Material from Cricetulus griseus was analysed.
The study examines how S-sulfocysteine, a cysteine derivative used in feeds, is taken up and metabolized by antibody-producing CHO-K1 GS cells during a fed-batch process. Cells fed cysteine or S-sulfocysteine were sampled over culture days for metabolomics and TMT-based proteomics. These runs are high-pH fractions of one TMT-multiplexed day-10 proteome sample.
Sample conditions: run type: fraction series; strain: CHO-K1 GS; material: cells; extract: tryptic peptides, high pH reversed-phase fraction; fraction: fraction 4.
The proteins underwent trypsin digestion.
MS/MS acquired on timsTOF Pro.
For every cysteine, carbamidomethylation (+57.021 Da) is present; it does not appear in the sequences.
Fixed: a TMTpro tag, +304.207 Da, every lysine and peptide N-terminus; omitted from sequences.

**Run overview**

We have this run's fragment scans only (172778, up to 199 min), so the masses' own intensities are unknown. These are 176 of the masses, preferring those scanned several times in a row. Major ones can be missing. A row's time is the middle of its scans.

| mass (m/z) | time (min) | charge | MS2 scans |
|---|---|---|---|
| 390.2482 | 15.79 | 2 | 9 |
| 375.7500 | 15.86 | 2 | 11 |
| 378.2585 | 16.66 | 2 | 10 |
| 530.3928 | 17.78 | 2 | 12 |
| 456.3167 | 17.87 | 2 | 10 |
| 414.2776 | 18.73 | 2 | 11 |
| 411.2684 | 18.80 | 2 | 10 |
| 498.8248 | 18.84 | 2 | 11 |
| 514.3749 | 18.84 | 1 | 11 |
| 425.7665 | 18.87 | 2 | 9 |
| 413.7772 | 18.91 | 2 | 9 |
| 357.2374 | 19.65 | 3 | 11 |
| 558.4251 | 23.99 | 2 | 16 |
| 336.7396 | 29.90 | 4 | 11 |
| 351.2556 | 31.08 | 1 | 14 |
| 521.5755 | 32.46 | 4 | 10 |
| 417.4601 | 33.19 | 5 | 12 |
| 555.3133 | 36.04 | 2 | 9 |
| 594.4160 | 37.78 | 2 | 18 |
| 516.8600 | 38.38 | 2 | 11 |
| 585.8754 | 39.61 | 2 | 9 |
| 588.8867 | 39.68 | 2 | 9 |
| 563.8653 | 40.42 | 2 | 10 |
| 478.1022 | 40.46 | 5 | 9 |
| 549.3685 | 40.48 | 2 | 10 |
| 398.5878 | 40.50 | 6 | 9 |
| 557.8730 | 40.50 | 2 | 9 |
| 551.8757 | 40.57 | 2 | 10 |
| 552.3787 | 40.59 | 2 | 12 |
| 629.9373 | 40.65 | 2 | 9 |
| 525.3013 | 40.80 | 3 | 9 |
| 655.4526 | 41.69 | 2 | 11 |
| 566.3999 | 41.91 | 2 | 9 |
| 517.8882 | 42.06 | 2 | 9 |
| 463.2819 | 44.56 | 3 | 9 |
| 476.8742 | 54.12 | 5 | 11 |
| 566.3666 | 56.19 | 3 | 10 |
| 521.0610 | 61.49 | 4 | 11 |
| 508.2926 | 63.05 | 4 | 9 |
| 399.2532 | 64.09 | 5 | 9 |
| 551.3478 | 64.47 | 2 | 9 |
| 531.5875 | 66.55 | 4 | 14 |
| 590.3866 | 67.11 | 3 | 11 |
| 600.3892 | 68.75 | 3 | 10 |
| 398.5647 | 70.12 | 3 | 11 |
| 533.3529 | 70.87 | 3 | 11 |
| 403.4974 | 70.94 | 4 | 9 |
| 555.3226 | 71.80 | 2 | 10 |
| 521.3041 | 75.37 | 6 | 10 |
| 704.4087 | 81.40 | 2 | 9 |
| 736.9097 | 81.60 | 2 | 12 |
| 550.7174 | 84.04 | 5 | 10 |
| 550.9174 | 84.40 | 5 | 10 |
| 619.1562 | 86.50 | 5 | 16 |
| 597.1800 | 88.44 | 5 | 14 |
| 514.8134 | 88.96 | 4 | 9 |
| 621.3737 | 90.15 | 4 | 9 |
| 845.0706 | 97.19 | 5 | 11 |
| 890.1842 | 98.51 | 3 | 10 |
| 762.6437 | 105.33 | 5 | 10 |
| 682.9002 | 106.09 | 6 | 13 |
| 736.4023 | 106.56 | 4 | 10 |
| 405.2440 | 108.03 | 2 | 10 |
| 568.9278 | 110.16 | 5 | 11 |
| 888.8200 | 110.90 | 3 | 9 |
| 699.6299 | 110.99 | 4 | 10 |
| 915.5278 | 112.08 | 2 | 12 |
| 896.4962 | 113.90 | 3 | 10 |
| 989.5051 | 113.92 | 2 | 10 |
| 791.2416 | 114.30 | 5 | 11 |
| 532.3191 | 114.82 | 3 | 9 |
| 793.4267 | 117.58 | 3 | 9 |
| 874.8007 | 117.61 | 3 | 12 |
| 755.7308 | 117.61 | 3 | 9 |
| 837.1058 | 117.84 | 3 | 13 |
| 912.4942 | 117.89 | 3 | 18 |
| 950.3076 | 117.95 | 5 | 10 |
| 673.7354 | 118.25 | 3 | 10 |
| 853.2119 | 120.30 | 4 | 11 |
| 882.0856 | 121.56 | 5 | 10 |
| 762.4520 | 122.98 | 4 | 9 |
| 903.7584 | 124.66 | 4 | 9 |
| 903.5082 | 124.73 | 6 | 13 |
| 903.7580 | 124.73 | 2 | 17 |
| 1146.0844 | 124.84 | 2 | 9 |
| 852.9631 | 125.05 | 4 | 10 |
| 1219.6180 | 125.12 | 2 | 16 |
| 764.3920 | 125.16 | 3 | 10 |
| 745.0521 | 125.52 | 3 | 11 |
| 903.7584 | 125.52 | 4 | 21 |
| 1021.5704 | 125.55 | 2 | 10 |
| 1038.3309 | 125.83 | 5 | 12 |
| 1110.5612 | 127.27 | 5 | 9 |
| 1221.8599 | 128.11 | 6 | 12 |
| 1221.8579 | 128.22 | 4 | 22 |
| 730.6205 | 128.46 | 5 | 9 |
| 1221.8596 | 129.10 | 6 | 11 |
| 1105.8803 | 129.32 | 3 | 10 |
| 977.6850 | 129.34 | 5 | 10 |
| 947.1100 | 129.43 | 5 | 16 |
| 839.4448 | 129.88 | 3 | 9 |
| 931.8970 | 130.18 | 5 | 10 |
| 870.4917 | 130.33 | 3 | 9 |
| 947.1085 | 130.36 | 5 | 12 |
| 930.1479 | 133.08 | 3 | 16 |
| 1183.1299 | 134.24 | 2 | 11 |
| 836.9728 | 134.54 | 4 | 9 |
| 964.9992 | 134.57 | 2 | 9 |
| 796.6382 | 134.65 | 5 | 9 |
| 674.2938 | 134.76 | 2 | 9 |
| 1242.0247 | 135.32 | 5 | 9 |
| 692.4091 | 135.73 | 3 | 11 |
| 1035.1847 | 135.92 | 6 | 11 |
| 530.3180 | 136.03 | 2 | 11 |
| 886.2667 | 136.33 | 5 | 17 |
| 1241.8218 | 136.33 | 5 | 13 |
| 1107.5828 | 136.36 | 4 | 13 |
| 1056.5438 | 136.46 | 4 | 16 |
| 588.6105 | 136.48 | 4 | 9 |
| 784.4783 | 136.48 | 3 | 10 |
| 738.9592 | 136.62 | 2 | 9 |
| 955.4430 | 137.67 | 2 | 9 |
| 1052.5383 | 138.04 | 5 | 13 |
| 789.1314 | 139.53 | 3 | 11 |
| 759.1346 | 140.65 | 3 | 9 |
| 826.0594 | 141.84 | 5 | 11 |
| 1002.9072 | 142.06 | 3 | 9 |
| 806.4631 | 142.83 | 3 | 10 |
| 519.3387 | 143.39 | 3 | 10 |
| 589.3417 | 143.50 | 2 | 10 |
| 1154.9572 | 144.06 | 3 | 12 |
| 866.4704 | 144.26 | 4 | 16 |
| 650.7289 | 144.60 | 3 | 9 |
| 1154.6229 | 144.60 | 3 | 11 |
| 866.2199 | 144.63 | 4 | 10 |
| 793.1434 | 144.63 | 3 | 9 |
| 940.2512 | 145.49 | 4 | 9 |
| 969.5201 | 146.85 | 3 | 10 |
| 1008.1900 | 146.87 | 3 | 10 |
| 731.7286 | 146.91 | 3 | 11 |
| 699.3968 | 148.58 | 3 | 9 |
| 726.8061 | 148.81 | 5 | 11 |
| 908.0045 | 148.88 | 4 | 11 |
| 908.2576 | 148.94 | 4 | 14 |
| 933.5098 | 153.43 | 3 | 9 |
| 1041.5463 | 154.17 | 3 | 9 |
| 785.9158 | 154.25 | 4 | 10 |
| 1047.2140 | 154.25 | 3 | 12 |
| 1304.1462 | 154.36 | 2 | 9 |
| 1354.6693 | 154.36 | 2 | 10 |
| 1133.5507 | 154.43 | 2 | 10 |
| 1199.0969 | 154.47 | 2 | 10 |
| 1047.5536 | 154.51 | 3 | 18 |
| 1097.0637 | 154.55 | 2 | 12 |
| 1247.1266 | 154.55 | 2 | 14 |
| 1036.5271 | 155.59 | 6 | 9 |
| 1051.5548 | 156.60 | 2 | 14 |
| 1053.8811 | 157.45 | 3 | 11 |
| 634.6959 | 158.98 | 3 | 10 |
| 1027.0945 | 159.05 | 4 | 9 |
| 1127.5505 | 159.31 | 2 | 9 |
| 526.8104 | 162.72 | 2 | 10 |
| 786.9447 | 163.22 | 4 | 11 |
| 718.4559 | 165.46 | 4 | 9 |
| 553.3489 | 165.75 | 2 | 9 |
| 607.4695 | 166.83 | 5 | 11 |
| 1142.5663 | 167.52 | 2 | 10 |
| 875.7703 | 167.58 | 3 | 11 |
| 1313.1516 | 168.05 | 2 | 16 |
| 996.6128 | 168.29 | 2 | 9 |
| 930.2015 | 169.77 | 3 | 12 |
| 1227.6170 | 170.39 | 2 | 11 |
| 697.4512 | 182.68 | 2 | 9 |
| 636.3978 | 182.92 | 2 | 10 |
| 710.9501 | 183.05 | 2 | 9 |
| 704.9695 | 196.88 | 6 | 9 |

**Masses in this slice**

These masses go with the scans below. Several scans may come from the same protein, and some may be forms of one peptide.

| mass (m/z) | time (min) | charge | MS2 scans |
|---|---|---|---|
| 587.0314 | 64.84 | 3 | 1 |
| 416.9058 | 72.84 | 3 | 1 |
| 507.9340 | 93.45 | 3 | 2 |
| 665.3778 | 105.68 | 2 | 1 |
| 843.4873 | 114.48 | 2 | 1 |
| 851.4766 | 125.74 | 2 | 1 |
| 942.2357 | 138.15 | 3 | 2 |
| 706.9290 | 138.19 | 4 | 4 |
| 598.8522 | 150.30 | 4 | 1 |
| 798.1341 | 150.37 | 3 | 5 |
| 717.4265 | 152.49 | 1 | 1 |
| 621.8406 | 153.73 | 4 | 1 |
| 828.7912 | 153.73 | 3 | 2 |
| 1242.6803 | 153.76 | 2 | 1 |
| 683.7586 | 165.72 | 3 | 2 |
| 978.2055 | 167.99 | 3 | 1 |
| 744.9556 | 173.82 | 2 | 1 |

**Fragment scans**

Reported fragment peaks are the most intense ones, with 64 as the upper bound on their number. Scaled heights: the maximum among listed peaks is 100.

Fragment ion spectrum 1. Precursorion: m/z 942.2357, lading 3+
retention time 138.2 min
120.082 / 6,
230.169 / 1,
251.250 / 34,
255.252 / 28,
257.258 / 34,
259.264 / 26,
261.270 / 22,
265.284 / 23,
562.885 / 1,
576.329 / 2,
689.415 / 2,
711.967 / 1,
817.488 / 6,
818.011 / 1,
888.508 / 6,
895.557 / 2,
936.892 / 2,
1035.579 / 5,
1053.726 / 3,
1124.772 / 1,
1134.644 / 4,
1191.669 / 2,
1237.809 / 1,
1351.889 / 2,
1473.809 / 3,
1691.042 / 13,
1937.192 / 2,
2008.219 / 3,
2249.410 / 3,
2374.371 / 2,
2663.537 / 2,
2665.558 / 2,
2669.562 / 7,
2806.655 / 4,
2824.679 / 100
Match: VGDLQAFVGPNAGGIAGLKK
Est. probability: 0.99
From: Amino acid transporter heavy chain SLC3A2 (A0A8C2QQ95)
Interpreted peaks:
120.082 → imm F
562.885 → y5(2+)
576.329 → b3
689.415 → b4
711.967 → y9(2+)
888.508 → b6
895.557 → y13(2+)
1035.579 → b7
1053.726 → y4
1124.772 → y5
1134.644 → b8
1191.669 → b9
1351.889 → y8
1473.809 → b12
1691.042 → y12
1937.192 → y14
2008.219 → y15
2374.371 → b19
2824.679 → precursor

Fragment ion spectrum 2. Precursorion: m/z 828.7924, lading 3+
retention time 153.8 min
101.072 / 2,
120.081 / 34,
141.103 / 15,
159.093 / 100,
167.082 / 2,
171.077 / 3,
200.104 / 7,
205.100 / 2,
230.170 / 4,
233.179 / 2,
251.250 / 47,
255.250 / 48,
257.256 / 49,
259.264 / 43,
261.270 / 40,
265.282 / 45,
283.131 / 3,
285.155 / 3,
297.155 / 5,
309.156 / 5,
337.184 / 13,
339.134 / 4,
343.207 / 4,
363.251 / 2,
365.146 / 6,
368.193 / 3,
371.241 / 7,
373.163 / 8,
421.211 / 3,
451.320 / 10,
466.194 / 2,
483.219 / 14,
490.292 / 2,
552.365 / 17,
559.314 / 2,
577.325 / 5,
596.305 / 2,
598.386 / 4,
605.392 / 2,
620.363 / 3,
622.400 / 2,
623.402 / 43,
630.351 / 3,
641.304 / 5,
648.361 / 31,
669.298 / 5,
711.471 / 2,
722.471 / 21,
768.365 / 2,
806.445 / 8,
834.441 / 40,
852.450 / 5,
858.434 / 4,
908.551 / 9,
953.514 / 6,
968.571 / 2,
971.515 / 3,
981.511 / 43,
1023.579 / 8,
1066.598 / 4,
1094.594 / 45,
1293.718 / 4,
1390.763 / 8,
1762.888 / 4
Match: GQSAWFLPAQADWVATK
Est. probability: 0.99
From: Amino acid transporter heavy chain SLC3A2 (A0A8C2QQ95)
Interpreted peaks:
101.072 → imm Q
120.081 → imm F
159.093 → imm W
200.104 → int. AQ
297.155 → int. PAQ
368.193 → int. PAQA
451.320 → y1
483.219 → int. PAQAD
490.292 → b2
552.365 → y2
559.314 → b3-18
577.325 → b3
605.392 → y3-18
623.402 → y3
630.351 → b4-18
648.361 → b4
669.298 → int. PAQADW
722.471 → y4
806.445 → a5
834.441 → b5
908.551 → y5
953.514 → a6
981.511 → b6
1023.579 → y6
1066.598 → a7
1094.594 → b7
1293.718 → y9
1762.888 → b13

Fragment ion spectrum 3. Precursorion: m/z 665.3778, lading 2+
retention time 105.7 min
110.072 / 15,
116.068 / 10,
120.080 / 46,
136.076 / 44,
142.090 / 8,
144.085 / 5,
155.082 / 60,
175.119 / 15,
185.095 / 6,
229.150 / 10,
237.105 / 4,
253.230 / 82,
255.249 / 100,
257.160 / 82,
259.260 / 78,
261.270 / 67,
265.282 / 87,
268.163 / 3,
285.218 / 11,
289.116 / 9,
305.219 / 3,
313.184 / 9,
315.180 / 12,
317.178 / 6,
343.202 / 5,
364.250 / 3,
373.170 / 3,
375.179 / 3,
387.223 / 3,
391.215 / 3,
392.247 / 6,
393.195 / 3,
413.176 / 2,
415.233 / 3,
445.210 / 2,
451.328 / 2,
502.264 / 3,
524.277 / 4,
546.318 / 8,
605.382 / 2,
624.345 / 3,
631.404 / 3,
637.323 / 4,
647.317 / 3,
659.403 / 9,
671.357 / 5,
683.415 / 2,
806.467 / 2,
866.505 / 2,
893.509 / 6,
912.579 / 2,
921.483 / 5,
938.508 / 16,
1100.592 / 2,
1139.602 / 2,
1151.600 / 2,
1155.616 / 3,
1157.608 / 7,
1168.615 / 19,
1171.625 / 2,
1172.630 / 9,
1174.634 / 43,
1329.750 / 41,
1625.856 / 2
Match: SPGIFSYVR
Est. probability: 0.99
From: Amino acid transporter heavy chain SLC3A2 (A0A8C2QQ95)
Interpreted peaks:
120.080 → imm F
136.076 → imm Y
175.119 → y1
257.160 → y2-17
268.163 → int. PGI
364.250 → a1
392.247 → b1
415.233 → int. PGIF
502.264 → int. PGIFS
524.277 → y4
546.318 → b3
631.404 → a4
659.403 → b4
671.357 → y5
806.467 → b5
893.509 → b6
921.483 → y8-17
938.508 → y8
1155.616 → b8
1329.750 → precursor

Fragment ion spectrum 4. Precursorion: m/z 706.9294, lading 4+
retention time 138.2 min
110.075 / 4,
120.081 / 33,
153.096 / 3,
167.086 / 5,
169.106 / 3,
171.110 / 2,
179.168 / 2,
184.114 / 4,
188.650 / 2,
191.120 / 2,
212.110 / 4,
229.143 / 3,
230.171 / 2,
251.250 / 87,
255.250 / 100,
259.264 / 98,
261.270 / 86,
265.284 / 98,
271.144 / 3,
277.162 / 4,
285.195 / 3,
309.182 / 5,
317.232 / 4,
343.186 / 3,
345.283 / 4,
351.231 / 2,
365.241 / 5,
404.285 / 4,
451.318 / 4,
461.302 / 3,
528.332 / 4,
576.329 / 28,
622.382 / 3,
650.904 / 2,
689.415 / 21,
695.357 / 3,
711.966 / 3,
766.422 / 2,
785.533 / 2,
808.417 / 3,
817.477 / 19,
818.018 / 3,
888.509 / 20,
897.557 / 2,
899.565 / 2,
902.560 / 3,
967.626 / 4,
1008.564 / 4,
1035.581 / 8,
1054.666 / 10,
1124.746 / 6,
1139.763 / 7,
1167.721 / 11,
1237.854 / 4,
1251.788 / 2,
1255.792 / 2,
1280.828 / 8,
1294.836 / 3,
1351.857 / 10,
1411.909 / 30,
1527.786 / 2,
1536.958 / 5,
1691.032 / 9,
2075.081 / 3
The same neutral mass as scan 1, at another charge and at about the same time. Recurring here: scan 1's b3, b4, b6, b7, y9(2+) and y12.
Match: VGDLQAFVGPNAGGIAGLKK
Est. probability: 0.99
From: Amino acid transporter heavy chain SLC3A2 (A0A8C2QQ95)
Interpreted peaks:
120.081 → imm F
404.285 → b1
451.318 → y1
461.302 → b2
576.329 → b3
689.415 → b4
711.966 → y9(2+)
817.477 → b5
888.509 → b6
1035.581 → b7
1124.746 → y5
1237.854 → y6
1536.958 → y10
1691.032 → y12

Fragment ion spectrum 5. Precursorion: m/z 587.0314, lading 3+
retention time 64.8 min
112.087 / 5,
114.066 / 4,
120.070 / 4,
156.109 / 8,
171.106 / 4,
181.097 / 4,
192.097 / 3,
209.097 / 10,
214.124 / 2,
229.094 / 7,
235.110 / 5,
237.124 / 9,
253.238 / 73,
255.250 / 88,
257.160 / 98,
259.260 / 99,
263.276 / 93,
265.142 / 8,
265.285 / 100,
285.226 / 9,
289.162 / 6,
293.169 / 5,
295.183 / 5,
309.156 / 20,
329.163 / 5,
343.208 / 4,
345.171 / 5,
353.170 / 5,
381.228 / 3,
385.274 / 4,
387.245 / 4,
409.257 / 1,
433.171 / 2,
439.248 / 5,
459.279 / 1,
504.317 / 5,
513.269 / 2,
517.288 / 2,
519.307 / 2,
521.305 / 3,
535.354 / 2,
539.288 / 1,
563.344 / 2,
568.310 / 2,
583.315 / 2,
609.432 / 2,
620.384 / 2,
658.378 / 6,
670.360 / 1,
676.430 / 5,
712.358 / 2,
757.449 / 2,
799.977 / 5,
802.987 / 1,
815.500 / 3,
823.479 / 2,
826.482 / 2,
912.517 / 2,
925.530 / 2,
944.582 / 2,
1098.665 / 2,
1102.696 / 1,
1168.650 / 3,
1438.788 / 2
Match: AQPGVGLRPQK
Est. probability: 0.35
From: DNA-binding protein SMUBP-2 (Ighmbp2, G3IEZ7), if the peptide is right
Interpreted peaks:
112.087 → imm R-17
504.317 → b2
658.378 → b4
676.430 → y3
757.449 → b5
815.500 → y4-17

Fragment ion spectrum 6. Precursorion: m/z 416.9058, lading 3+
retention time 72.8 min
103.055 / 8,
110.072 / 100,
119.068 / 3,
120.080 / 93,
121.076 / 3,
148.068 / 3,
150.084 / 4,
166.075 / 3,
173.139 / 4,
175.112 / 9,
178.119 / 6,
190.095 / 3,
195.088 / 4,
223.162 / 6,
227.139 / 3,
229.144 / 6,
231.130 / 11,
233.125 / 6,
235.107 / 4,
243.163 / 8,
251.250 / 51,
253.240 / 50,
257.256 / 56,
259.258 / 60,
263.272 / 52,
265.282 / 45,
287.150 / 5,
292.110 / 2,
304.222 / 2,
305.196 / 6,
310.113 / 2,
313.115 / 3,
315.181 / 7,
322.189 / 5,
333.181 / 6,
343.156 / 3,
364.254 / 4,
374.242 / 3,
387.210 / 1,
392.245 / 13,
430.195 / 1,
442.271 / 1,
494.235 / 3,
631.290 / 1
Match: SLLHGDFR
Est. probability: 0.90
From: Amino acid transporter heavy chain SLC3A2 (A0A8C2QQ95)
Interpreted peaks:
110.072 → imm H
120.080 → imm F
310.113 → int. HGD
322.189 → y2
364.254 → a1
392.245 → b1
494.235 → y4
631.290 → y5

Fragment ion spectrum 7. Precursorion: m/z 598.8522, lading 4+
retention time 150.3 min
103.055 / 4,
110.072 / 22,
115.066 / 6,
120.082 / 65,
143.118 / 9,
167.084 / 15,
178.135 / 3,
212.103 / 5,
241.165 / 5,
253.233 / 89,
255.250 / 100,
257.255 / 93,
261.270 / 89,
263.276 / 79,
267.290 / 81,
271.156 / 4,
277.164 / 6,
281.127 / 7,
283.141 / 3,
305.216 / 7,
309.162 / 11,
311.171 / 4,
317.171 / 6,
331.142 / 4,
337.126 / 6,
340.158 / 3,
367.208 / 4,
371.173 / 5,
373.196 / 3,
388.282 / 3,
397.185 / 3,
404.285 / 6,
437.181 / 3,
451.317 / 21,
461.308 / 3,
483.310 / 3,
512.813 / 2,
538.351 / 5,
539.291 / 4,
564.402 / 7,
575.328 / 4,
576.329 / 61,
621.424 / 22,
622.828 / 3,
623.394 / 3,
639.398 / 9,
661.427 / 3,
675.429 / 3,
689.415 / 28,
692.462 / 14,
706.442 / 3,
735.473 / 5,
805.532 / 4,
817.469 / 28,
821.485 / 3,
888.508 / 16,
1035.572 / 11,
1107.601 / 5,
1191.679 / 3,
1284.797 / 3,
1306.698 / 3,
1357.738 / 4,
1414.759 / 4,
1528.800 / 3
Relative to scan 1, this peptide measures about 432.31 Da lighter. Recurring here: that scan's b3, b4, b6, b7 and b9. Shifted by that mass: scan 1's y4 to 621.424 (y3 here), y5 to 692.462 (y4 here).
Match: VGDLQAFVGPNAGGIAGLK
Est. probability: 0.99
From: Amino acid transporter heavy chain SLC3A2 (A0A8C2QQ95)
Interpreted peaks:
120.082 → imm F
283.141 → int. PNA
305.216 → intact tag
340.158 → int. GPNA
397.185 → int. PNAGG
404.285 → b1
451.317 → y1
461.308 → b2
564.402 → y2
576.329 → b3
621.424 → y3
675.429 → y4-17
689.415 → b4
692.462 → y4
805.532 → y5
817.469 → b5
888.508 → b6
1035.572 → b7
1191.679 → b9

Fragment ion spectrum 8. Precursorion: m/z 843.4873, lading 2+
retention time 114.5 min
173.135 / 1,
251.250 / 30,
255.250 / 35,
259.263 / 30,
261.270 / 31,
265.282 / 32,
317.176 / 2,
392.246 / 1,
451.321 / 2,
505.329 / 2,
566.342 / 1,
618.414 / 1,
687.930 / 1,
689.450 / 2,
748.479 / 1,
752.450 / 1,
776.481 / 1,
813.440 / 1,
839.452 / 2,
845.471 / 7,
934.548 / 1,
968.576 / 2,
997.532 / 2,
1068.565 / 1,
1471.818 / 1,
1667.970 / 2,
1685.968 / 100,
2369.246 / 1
Match: SILASASWDK
Est. probability: 0.90
From: Periodic tryptophan protein 2 homolog (Pwp2, A0A8C2QLU6)
Interpreted peaks:
392.246 → b1
451.321 → y1
505.329 → b2
566.342 → y2
618.414 → b3
689.450 → b4
776.481 → b5
839.452 → y4
934.548 → b7
997.532 → y6
1068.565 → y7
1685.968 → precursor

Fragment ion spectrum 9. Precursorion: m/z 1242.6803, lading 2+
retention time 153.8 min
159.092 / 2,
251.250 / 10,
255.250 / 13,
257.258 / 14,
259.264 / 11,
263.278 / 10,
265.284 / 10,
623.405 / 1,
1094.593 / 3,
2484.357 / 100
Match: GQSAWFLPAQADWVATK
Est. probability: 0.60
From: Amino acid transporter heavy chain SLC3A2 (A0A8C2QQ95), if the peptide is right
Interpreted peaks:
159.092 → imm W
623.405 → y3
1094.593 → b7
2484.357 → precursor

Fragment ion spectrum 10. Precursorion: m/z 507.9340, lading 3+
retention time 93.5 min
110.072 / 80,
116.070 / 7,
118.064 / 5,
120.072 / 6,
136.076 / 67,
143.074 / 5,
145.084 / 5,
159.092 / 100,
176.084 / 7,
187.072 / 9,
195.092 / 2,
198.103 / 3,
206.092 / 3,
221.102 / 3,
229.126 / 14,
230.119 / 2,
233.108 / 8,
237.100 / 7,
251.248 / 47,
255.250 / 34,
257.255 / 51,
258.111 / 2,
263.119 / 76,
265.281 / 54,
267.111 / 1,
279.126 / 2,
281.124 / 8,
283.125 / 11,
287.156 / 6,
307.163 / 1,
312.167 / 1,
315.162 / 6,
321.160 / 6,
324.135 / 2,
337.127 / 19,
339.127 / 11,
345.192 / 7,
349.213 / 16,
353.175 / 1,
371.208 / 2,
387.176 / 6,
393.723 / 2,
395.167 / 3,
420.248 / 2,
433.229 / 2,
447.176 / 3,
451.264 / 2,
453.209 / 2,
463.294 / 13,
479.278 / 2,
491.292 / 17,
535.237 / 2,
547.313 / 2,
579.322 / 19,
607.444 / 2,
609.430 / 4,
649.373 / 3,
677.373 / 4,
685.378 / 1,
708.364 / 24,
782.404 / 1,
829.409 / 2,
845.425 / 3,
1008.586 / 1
Match: WWHEGALYR
Est. probability: 0.95
From: Amino acid transporter heavy chain SLC3A2 (A0A8C2QQ95)
Interpreted peaks:
110.072 → imm H
136.076 → imm Y
159.092 → imm W
187.072 → int. EG
395.167 → int. HEGA
451.264 → y3
463.294 → a1
491.292 → b1
579.322 → y5
649.373 → a2
677.373 → b2
708.364 → y6
845.425 → y7

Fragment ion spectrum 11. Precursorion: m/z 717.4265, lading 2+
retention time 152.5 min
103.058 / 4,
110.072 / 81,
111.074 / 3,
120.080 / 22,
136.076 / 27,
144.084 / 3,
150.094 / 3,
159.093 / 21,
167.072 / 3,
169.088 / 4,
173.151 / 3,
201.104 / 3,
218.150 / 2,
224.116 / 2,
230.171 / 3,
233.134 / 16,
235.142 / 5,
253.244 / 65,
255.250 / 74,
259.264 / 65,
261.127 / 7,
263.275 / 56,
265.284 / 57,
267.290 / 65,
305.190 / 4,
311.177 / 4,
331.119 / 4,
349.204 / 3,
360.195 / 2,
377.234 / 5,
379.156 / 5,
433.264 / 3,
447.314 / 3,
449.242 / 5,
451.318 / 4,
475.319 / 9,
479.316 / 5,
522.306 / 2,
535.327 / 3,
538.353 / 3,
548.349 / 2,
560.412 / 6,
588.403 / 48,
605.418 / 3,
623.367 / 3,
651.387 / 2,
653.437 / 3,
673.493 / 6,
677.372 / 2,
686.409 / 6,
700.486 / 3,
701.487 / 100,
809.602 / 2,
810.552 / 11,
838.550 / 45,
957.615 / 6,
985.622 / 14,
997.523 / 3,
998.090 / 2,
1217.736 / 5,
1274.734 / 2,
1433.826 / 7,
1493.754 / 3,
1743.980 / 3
Match: GLLLHFPYVA
Est. probability: 0.98
From: Amino acid transporter heavy chain SLC3A2 (A0A8C2QQ95)
Interpreted peaks:
110.072 → imm H
111.074 → imm H 13C
120.080 → imm F
136.076 → imm Y
449.242 → y4
475.319 → b2
560.412 → a3
588.403 → b3
623.367 → b8(2+)
673.493 → a4
701.487 → b4
810.552 → a5
838.550 → b5
957.615 → a6
985.622 → b6

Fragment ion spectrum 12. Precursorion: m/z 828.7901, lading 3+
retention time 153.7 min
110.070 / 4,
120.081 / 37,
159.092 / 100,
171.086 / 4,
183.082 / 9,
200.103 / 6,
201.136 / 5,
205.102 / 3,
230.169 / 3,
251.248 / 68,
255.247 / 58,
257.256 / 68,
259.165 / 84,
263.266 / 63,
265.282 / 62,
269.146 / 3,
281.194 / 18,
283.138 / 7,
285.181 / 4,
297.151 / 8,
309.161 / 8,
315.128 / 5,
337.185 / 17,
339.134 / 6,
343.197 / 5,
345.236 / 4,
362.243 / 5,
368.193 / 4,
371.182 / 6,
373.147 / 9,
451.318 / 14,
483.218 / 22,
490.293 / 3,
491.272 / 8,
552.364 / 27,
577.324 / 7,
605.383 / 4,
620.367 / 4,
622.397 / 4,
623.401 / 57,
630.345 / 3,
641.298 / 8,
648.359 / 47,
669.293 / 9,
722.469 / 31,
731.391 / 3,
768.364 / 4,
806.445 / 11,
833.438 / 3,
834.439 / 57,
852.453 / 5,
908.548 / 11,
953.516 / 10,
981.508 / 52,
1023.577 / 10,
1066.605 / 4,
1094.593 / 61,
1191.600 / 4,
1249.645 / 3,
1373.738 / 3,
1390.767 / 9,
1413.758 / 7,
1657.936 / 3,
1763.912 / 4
The same precursor as scan 2 and at about the same time. Shared peaks include that scan's b6, b7, y1, y2, y3, y4, y5 and y6.
Match: GQSAWFLPAQADWVATK
Est. probability: 0.99
From: Amino acid transporter heavy chain SLC3A2 (A0A8C2QQ95)
Interpreted peaks:
120.081 → imm F
159.092 → imm W
200.103 → int. AQ
315.128 → int. QAD
368.193 → int. PAQA
373.147 → int. ADW
451.318 → y1
483.218 → int. PAQAD
490.293 → b2
552.364 → y2
577.324 → b3
620.367 → a4
623.401 → y3
630.345 → b4-18
648.359 → b4
669.293 → int. PAQADW
722.469 → y4
806.445 → a5
834.439 → b5
908.548 → y5
953.516 → a6
981.508 → b6
1023.577 → y6
1094.593 → b7

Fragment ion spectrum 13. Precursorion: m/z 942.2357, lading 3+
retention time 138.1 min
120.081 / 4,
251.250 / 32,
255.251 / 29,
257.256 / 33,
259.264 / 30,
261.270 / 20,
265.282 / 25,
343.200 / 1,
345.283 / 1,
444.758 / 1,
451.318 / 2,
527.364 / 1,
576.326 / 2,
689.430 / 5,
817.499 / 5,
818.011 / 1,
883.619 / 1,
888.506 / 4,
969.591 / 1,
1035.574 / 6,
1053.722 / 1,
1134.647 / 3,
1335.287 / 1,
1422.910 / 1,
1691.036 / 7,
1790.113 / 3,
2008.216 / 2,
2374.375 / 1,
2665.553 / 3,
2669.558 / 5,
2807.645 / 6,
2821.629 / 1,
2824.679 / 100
Same precursor as scan 1 and at about the same time. Shared peaks include scan 1's b3, b6, b7, b8, b19, y4, y12 and y15.
Match: VGDLQAFVGPNAGGIAGLKK
Est. probability: 0.90
From: Amino acid transporter heavy chain SLC3A2 (A0A8C2QQ95)
Interpreted peaks:
120.081 → imm F
451.318 → y1
527.364 → y4(2+)
576.326 → b3
883.619 → y2
888.506 → b6
1035.574 → b7
1053.722 → y4
1134.647 → b8
1422.910 → y9
1691.036 → y12
1790.113 → y13
2008.216 → y15
2374.375 → b19
2824.679 → precursor

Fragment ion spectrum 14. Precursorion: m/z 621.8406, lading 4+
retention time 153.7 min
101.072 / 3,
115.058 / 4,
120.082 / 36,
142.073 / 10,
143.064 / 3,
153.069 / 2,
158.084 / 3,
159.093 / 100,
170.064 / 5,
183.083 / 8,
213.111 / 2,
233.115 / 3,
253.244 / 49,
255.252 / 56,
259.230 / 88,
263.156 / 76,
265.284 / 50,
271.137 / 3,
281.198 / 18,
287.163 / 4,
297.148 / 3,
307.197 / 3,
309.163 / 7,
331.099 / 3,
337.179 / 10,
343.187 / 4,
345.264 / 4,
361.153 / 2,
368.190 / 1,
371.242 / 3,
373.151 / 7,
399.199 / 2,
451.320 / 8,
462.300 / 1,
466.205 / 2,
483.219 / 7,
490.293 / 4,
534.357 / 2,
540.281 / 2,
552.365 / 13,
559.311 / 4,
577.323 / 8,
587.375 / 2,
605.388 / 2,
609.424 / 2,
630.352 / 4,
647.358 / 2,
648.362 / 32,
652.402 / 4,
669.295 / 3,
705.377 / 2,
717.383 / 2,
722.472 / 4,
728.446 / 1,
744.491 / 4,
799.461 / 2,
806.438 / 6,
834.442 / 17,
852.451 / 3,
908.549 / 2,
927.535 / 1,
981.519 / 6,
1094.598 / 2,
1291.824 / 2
The same neutral mass as scan 12, in a different charge state and at about the same time. The peaks in common include scan 12's b3, b4, b5, b7, y1, y2, y4 and y5.
Match: GQSAWFLPAQADWVATK
Est. probability: 0.99
From: Amino acid transporter heavy chain SLC3A2 (A0A8C2QQ95)
Interpreted peaks:
101.072 → imm Q
120.082 → imm F
159.093 → imm W
271.137 → int. AQA
368.190 → int. PAQA
373.151 → int. ADW
451.320 → y1
462.300 → a2
483.219 → int. PAQAD
490.293 → b2
534.357 → y2-18
552.365 → y2
559.311 → b3-18
577.323 → b3
605.388 → y3-18
630.352 → b4-18
647.358 → y9(2+)
648.362 → b4
669.295 → int. PAQADW
722.472 → y4
834.442 → b5
908.549 → y5
1094.598 → b7

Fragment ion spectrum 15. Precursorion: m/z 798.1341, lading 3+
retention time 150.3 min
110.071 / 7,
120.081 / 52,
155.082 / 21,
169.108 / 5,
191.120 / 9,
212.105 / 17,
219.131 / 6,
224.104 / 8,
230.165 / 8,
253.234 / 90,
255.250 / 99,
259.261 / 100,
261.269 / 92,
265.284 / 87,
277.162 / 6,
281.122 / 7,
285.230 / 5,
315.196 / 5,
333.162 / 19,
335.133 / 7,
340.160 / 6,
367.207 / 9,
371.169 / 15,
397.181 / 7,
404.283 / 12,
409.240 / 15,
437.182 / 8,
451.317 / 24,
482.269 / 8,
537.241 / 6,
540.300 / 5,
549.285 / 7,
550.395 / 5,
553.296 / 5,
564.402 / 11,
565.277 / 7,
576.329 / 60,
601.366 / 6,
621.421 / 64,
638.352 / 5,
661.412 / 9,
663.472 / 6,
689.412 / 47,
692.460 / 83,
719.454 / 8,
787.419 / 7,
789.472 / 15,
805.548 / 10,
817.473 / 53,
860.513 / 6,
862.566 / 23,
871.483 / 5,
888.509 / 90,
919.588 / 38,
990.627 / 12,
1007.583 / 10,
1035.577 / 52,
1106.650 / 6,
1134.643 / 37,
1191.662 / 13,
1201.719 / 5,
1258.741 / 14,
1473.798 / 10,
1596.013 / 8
The same neutral mass as scan 7, in a different charge state and at about the same time. The peaks in common include scan 7's b6, b7, b9, y1, y2, y3, y4 and y5.
Match: VGDLQAFVGPNAGGIAGLK
Est. probability: 0.99
From: Amino acid transporter heavy chain SLC3A2 (A0A8C2QQ95)
Interpreted peaks:
120.081 → imm F
155.082 → int. GP
340.160 → int. GPNA
397.181 → int. PNAGG
404.283 → b1
451.317 → y1
564.402 → y2
576.329 → b3
601.366 → y10(2+)
621.421 → y3
689.412 → b4
692.460 → y4
789.472 → a5
805.548 → y5
817.473 → b5
860.513 → a6
862.566 → y6
871.483 → b6-17
888.509 → b6
919.588 → y7
990.627 → y8
1007.583 → a7
1035.577 → b7
1106.650 → a8
1134.643 → b8
1191.662 → b9
1201.719 → y10
1258.741 → y11
1473.798 → b12

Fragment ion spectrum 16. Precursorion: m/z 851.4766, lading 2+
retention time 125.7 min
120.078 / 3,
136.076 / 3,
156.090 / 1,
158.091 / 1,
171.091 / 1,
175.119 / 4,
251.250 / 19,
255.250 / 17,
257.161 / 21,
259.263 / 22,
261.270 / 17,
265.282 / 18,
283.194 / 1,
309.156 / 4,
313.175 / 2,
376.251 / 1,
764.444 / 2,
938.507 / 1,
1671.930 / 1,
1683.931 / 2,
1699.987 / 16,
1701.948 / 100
Against scan 3, the neutral mass is about 372.20 Da heavier. Shared peaks include that scan's y1 and y8. Moved by the same mass: scan 3's b1 to 764.444 (b5 here).
Match: ALTSSPGIFSYVR
Est. probability: 0.90
From: Amino acid transporter heavy chain SLC3A2 (A0A8C2QQ95)
Interpreted peaks:
120.078 → imm F
136.076 → imm Y
158.091 → y1-17
175.119 → y1
257.161 → y2-17
376.251 → b1
764.444 → b5
938.507 → y8
1701.948 → precursor

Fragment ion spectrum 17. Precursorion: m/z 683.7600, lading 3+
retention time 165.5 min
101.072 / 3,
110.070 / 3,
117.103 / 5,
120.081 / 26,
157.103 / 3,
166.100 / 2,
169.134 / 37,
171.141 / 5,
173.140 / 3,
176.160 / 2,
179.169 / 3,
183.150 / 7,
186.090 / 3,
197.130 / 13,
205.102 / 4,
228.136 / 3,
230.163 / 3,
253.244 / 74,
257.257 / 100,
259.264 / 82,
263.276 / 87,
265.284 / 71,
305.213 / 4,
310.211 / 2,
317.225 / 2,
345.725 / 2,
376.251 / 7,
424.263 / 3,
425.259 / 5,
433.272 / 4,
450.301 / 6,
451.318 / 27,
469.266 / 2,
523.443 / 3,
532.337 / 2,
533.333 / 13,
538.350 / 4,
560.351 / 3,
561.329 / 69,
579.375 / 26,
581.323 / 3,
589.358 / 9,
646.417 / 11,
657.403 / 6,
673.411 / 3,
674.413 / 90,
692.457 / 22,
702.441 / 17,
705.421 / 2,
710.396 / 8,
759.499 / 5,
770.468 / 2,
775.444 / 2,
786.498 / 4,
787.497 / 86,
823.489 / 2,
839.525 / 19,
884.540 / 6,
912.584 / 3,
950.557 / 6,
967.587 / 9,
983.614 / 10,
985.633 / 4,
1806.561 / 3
Match: AGQLLPVVQFLQK
Est. probability: 0.99
From: Periodic tryptophan protein 2 homolog (Pwp2, A0A8C2QLU6)
Interpreted peaks:
101.072 → imm Q
120.081 → imm F
305.213 → intact tag
310.211 → int. LPV
376.251 → b1
433.272 → b2
451.318 → y1
533.333 → a3
561.329 → b3
579.375 → y2
646.417 → a4
674.413 → b4
692.457 → y3
759.499 → a5
770.468 → b5-17
787.497 → b5
839.525 → y4
884.540 → b6
950.557 → y5-17
967.587 → y5
983.614 → b7
Probably co-isolated: NLGIPIITVLGDSK (3+), giving b2 532.337, y2 538.350, b3 589.358, b4 702.441, y4 710.396, b6 912.584

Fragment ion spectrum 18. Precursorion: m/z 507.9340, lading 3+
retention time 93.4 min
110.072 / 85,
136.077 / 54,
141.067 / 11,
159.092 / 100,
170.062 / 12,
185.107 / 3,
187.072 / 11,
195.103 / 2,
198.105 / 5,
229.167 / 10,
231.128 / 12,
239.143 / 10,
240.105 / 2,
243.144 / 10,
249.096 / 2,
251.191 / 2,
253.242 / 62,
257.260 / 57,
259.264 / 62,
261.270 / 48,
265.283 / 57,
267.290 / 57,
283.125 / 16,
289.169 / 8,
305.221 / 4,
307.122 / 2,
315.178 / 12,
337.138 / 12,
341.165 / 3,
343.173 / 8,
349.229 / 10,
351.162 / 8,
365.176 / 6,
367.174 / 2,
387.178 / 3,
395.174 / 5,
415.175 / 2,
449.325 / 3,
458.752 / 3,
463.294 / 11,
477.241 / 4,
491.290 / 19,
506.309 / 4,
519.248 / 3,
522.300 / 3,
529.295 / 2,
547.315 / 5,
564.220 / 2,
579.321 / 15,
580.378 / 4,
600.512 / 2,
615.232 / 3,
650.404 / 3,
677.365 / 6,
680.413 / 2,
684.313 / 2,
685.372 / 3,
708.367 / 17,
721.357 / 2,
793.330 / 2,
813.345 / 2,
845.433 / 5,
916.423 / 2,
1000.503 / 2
Same precursor as scan 10 and at about the same time. Recurring here: that scan's b1, b2, y5, y6 and y7.
Match: WWHEGALYR
Est. probability: 0.99
From: Amino acid transporter heavy chain SLC3A2 (A0A8C2QQ95)
Interpreted peaks:
110.072 → imm H
136.077 → imm Y
159.092 → imm W
463.294 → a1
491.290 → b1
522.300 → y4
579.321 → y5
677.365 → b2
708.367 → y6
845.433 → y7
1000.503 → b5

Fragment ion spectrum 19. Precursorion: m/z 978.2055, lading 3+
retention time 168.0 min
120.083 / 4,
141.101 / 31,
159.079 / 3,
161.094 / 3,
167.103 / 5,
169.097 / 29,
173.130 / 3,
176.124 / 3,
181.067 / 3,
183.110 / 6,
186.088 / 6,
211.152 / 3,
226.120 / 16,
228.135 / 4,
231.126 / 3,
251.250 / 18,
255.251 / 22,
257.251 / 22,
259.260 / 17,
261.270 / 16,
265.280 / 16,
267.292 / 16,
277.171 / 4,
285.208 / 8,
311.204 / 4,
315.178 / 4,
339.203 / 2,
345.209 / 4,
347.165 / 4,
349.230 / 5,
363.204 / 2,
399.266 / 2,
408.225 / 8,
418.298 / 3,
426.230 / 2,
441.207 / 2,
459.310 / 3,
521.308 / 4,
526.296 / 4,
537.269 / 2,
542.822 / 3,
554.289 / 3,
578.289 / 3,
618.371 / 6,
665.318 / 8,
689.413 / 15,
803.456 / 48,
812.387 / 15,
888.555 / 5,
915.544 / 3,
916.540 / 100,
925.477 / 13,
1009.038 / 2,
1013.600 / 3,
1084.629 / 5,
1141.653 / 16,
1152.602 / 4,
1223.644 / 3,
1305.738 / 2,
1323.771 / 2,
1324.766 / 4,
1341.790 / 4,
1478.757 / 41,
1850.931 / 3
Match: LEAANLPAGISLPASANLLFSTNSTR
Est. probability: 0.99
From: Amino acid transporter heavy chain SLC3A2 (A0A8C2QQ95)
Interpreted peaks:
120.083 → imm F
141.101 → int. PA-28
169.097 → int. PA
186.088 → int. AN
226.120 → int. PAG
228.135 → int. NL
339.203 → int. LPAG
363.204 → y3
418.298 → b1
441.207 → int. PASAN
554.289 → int. PASANL
578.289 → y5
618.371 → b3
665.318 → y6
689.413 → b4
803.456 → b5
812.387 → y7
916.540 → b6
925.477 → y8
1009.038 → y20(2+)
1013.600 → b7
1084.629 → b8
1141.653 → b9
1152.602 → y10
1223.644 → y11
1323.771 → b11-18
1478.757 → y14

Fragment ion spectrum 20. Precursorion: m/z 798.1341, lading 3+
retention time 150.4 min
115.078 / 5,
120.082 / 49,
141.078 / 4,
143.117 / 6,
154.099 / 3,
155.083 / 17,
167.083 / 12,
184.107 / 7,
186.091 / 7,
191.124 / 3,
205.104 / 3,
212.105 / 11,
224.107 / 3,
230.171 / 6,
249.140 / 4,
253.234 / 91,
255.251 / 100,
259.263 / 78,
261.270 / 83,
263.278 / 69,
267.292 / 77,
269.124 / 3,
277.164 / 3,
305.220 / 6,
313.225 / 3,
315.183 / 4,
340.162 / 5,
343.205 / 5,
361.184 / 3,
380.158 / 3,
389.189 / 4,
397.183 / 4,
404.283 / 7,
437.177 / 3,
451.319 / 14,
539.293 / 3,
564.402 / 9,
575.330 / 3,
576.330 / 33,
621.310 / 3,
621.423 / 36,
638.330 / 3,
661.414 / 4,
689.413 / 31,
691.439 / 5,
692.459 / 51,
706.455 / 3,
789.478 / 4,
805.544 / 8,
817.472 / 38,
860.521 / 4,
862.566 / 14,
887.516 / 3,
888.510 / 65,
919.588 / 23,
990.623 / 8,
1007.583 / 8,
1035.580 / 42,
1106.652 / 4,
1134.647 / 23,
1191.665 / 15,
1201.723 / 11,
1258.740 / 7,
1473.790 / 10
The same precursor as scan 15 and at about the same time. Shared peaks include scan 15's y3, y4, y5, y6, y7, y8, y10 and y11.
Match: VGDLQAFVGPNAGGIAGLK
Est. probability: 0.99
From: Amino acid transporter heavy chain SLC3A2 (A0A8C2QQ95)
Interpreted peaks:
120.082 → imm F
155.083 → int. GP
269.124 → int. GPN
340.162 → int. GPNA
397.183 → int. PNAGG
404.283 → b1
451.319 → y1
564.402 → y2
576.330 → b3
621.423 → y3
661.414 → a4
689.413 → b4
692.459 → y4
789.478 → a5
805.544 → y5
817.472 → b5
862.566 → y6
888.510 → b6
919.588 → y7
990.623 → y8
1007.583 → a7
1035.580 → b7
1106.652 → a8
1134.647 → b8
1191.665 → b9
1201.723 → y10
1258.740 → y11
1473.790 → b12

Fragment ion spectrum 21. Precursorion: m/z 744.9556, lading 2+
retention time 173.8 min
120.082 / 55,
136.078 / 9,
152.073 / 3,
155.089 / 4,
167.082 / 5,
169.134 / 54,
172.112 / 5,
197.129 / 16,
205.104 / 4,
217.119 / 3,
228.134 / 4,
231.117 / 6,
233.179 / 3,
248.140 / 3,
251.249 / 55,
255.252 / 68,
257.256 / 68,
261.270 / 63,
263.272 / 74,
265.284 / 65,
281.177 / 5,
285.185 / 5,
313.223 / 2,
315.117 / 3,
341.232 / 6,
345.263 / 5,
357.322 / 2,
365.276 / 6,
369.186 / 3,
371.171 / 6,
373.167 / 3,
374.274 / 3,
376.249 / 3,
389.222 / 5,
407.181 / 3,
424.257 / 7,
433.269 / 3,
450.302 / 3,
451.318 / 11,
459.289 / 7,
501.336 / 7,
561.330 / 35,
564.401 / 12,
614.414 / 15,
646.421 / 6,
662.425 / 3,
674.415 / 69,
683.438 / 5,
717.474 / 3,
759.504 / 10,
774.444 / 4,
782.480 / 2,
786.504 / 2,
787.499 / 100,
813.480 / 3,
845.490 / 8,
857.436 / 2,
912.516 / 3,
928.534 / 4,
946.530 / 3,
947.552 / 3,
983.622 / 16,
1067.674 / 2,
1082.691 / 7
Relative to scan 17, the neutral mass is about 560.36 Da lighter. The peaks in common include scan 17's b1, b2, b3, b4, b5 and b7.
Match: AGQLLPVVQFL
Est. probability: 0.98
From: Periodic tryptophan protein 2 homolog (Pwp2, A0A8C2QLU6)
Interpreted peaks:
120.082 → imm F
376.249 → b1
424.257 → int. PVVQ
433.269 → b2
561.330 → b3
646.421 → a4
674.415 → b4
759.504 → a5
787.499 → b5
983.622 → b7
1082.691 → b8

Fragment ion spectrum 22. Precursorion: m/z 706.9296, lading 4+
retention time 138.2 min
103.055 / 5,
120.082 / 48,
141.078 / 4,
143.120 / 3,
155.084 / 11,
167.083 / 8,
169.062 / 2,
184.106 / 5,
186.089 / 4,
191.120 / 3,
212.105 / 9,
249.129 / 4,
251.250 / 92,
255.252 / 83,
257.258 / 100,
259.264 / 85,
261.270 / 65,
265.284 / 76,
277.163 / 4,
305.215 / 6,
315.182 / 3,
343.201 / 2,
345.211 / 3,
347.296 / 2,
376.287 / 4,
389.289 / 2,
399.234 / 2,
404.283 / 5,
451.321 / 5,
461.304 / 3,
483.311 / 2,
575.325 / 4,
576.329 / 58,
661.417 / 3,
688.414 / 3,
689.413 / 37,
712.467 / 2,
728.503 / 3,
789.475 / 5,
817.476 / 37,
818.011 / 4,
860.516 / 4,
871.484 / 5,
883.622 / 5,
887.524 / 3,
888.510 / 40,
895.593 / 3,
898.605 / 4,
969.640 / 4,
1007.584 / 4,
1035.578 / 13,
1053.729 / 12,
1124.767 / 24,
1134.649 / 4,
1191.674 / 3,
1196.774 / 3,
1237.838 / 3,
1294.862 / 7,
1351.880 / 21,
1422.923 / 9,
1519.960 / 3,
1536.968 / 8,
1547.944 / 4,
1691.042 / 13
Same precursor as scan 4 and at about the same time. The peaks in common include that scan's b5, b6, b7, y1, y5, y6, y10 and y12.
Match: VGDLQAFVGPNAGGIAGLKK
Est. probability: 0.99
From: Amino acid transporter heavy chain SLC3A2 (A0A8C2QQ95)
Interpreted peaks:
120.082 → imm F
186.089 → int. AGG
305.215 → intact tag
376.287 → a1
404.283 → b1
451.321 → y1
461.304 → b2
576.329 → b3
661.417 → a4
689.413 → b4
789.475 → a5
817.476 → b5
860.516 → a6
871.484 → b6-17
883.622 → y2
888.510 → b6
1007.584 → a7
1035.578 → b7
1053.729 → y4
1124.767 → y5
1134.649 → b8
1191.674 → b9
1237.838 → y6
1294.862 → y7
1351.880 → y8
1422.923 → y9
1519.960 → y10-17
1536.968 → y10
1691.042 → y12

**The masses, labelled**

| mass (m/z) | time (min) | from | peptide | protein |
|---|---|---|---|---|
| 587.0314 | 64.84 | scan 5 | AQPGVGLRPQK (only a guess) | Ighmbp2, if the peptide is right |
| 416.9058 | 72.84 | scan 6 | SLLHGDFR | Amino acid transporter heavy chain SLC3A2 (A0A8C2QQ95) |
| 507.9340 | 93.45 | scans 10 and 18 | WWHEGALYR | Amino acid transporter heavy chain SLC3A2 (A0A8C2QQ95) |
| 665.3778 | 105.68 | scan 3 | SPGIFSYVR | Amino acid transporter heavy chain SLC3A2 (A0A8C2QQ95) |
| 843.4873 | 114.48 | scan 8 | SILASASWDK | Pwp2 |
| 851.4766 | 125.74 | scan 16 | ALTSSPGIFSYVR | Amino acid transporter heavy chain SLC3A2 (A0A8C2QQ95) |
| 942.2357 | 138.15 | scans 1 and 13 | VGDLQAFVGPNAGGIAGLKK | Amino acid transporter heavy chain SLC3A2 (A0A8C2QQ95) |
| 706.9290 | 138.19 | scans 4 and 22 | VGDLQAFVGPNAGGIAGLKK | Amino acid transporter heavy chain SLC3A2 (A0A8C2QQ95) |
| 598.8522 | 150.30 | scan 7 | VGDLQAFVGPNAGGIAGLK | Amino acid transporter heavy chain SLC3A2 (A0A8C2QQ95) |
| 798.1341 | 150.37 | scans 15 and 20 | VGDLQAFVGPNAGGIAGLK | Amino acid transporter heavy chain SLC3A2 (A0A8C2QQ95) |
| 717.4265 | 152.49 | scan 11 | GLLLHFPYVA | Amino acid transporter heavy chain SLC3A2 (A0A8C2QQ95) |
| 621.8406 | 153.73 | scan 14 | GQSAWFLPAQADWVATK | Amino acid transporter heavy chain SLC3A2 (A0A8C2QQ95) |
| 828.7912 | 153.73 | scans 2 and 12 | GQSAWFLPAQADWVATK | Amino acid transporter heavy chain SLC3A2 (A0A8C2QQ95) |
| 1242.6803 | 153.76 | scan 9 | GQSAWFLPAQADWVATK (uncertain) | Amino acid transporter heavy chain SLC3A2 (A0A8C2QQ95), if the peptide is right |
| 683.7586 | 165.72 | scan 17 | AGQLLPVVQFLQK | Pwp2 |
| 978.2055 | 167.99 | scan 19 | LEAANLPAGISLPASANLLFSTNSTR | Amino acid transporter heavy chain SLC3A2 (A0A8C2QQ95) |
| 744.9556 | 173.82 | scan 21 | AGQLLPVVQFL | Pwp2 |

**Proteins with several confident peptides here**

- Scans 1, 2, 3, 4, 6, 7, 10, 11, 12, 13, 14, 15, 16, 18, 19, 20 and 22: 9 peptides of Amino acid transporter heavy chain SLC3A2 (A0A8C2QQ95). These scans cover residues 152-180, 248-264, 474-494, 517-542 and 563-572 of its 572 residues. Scan 9 may belong here too.
- Scans 8, 17 and 21: 3 peptides of Periodic tryptophan protein 2 homolog (Pwp2, A0A8C2QLU6). These scans cover residues 518-527 and 842-854 of its 925 residues.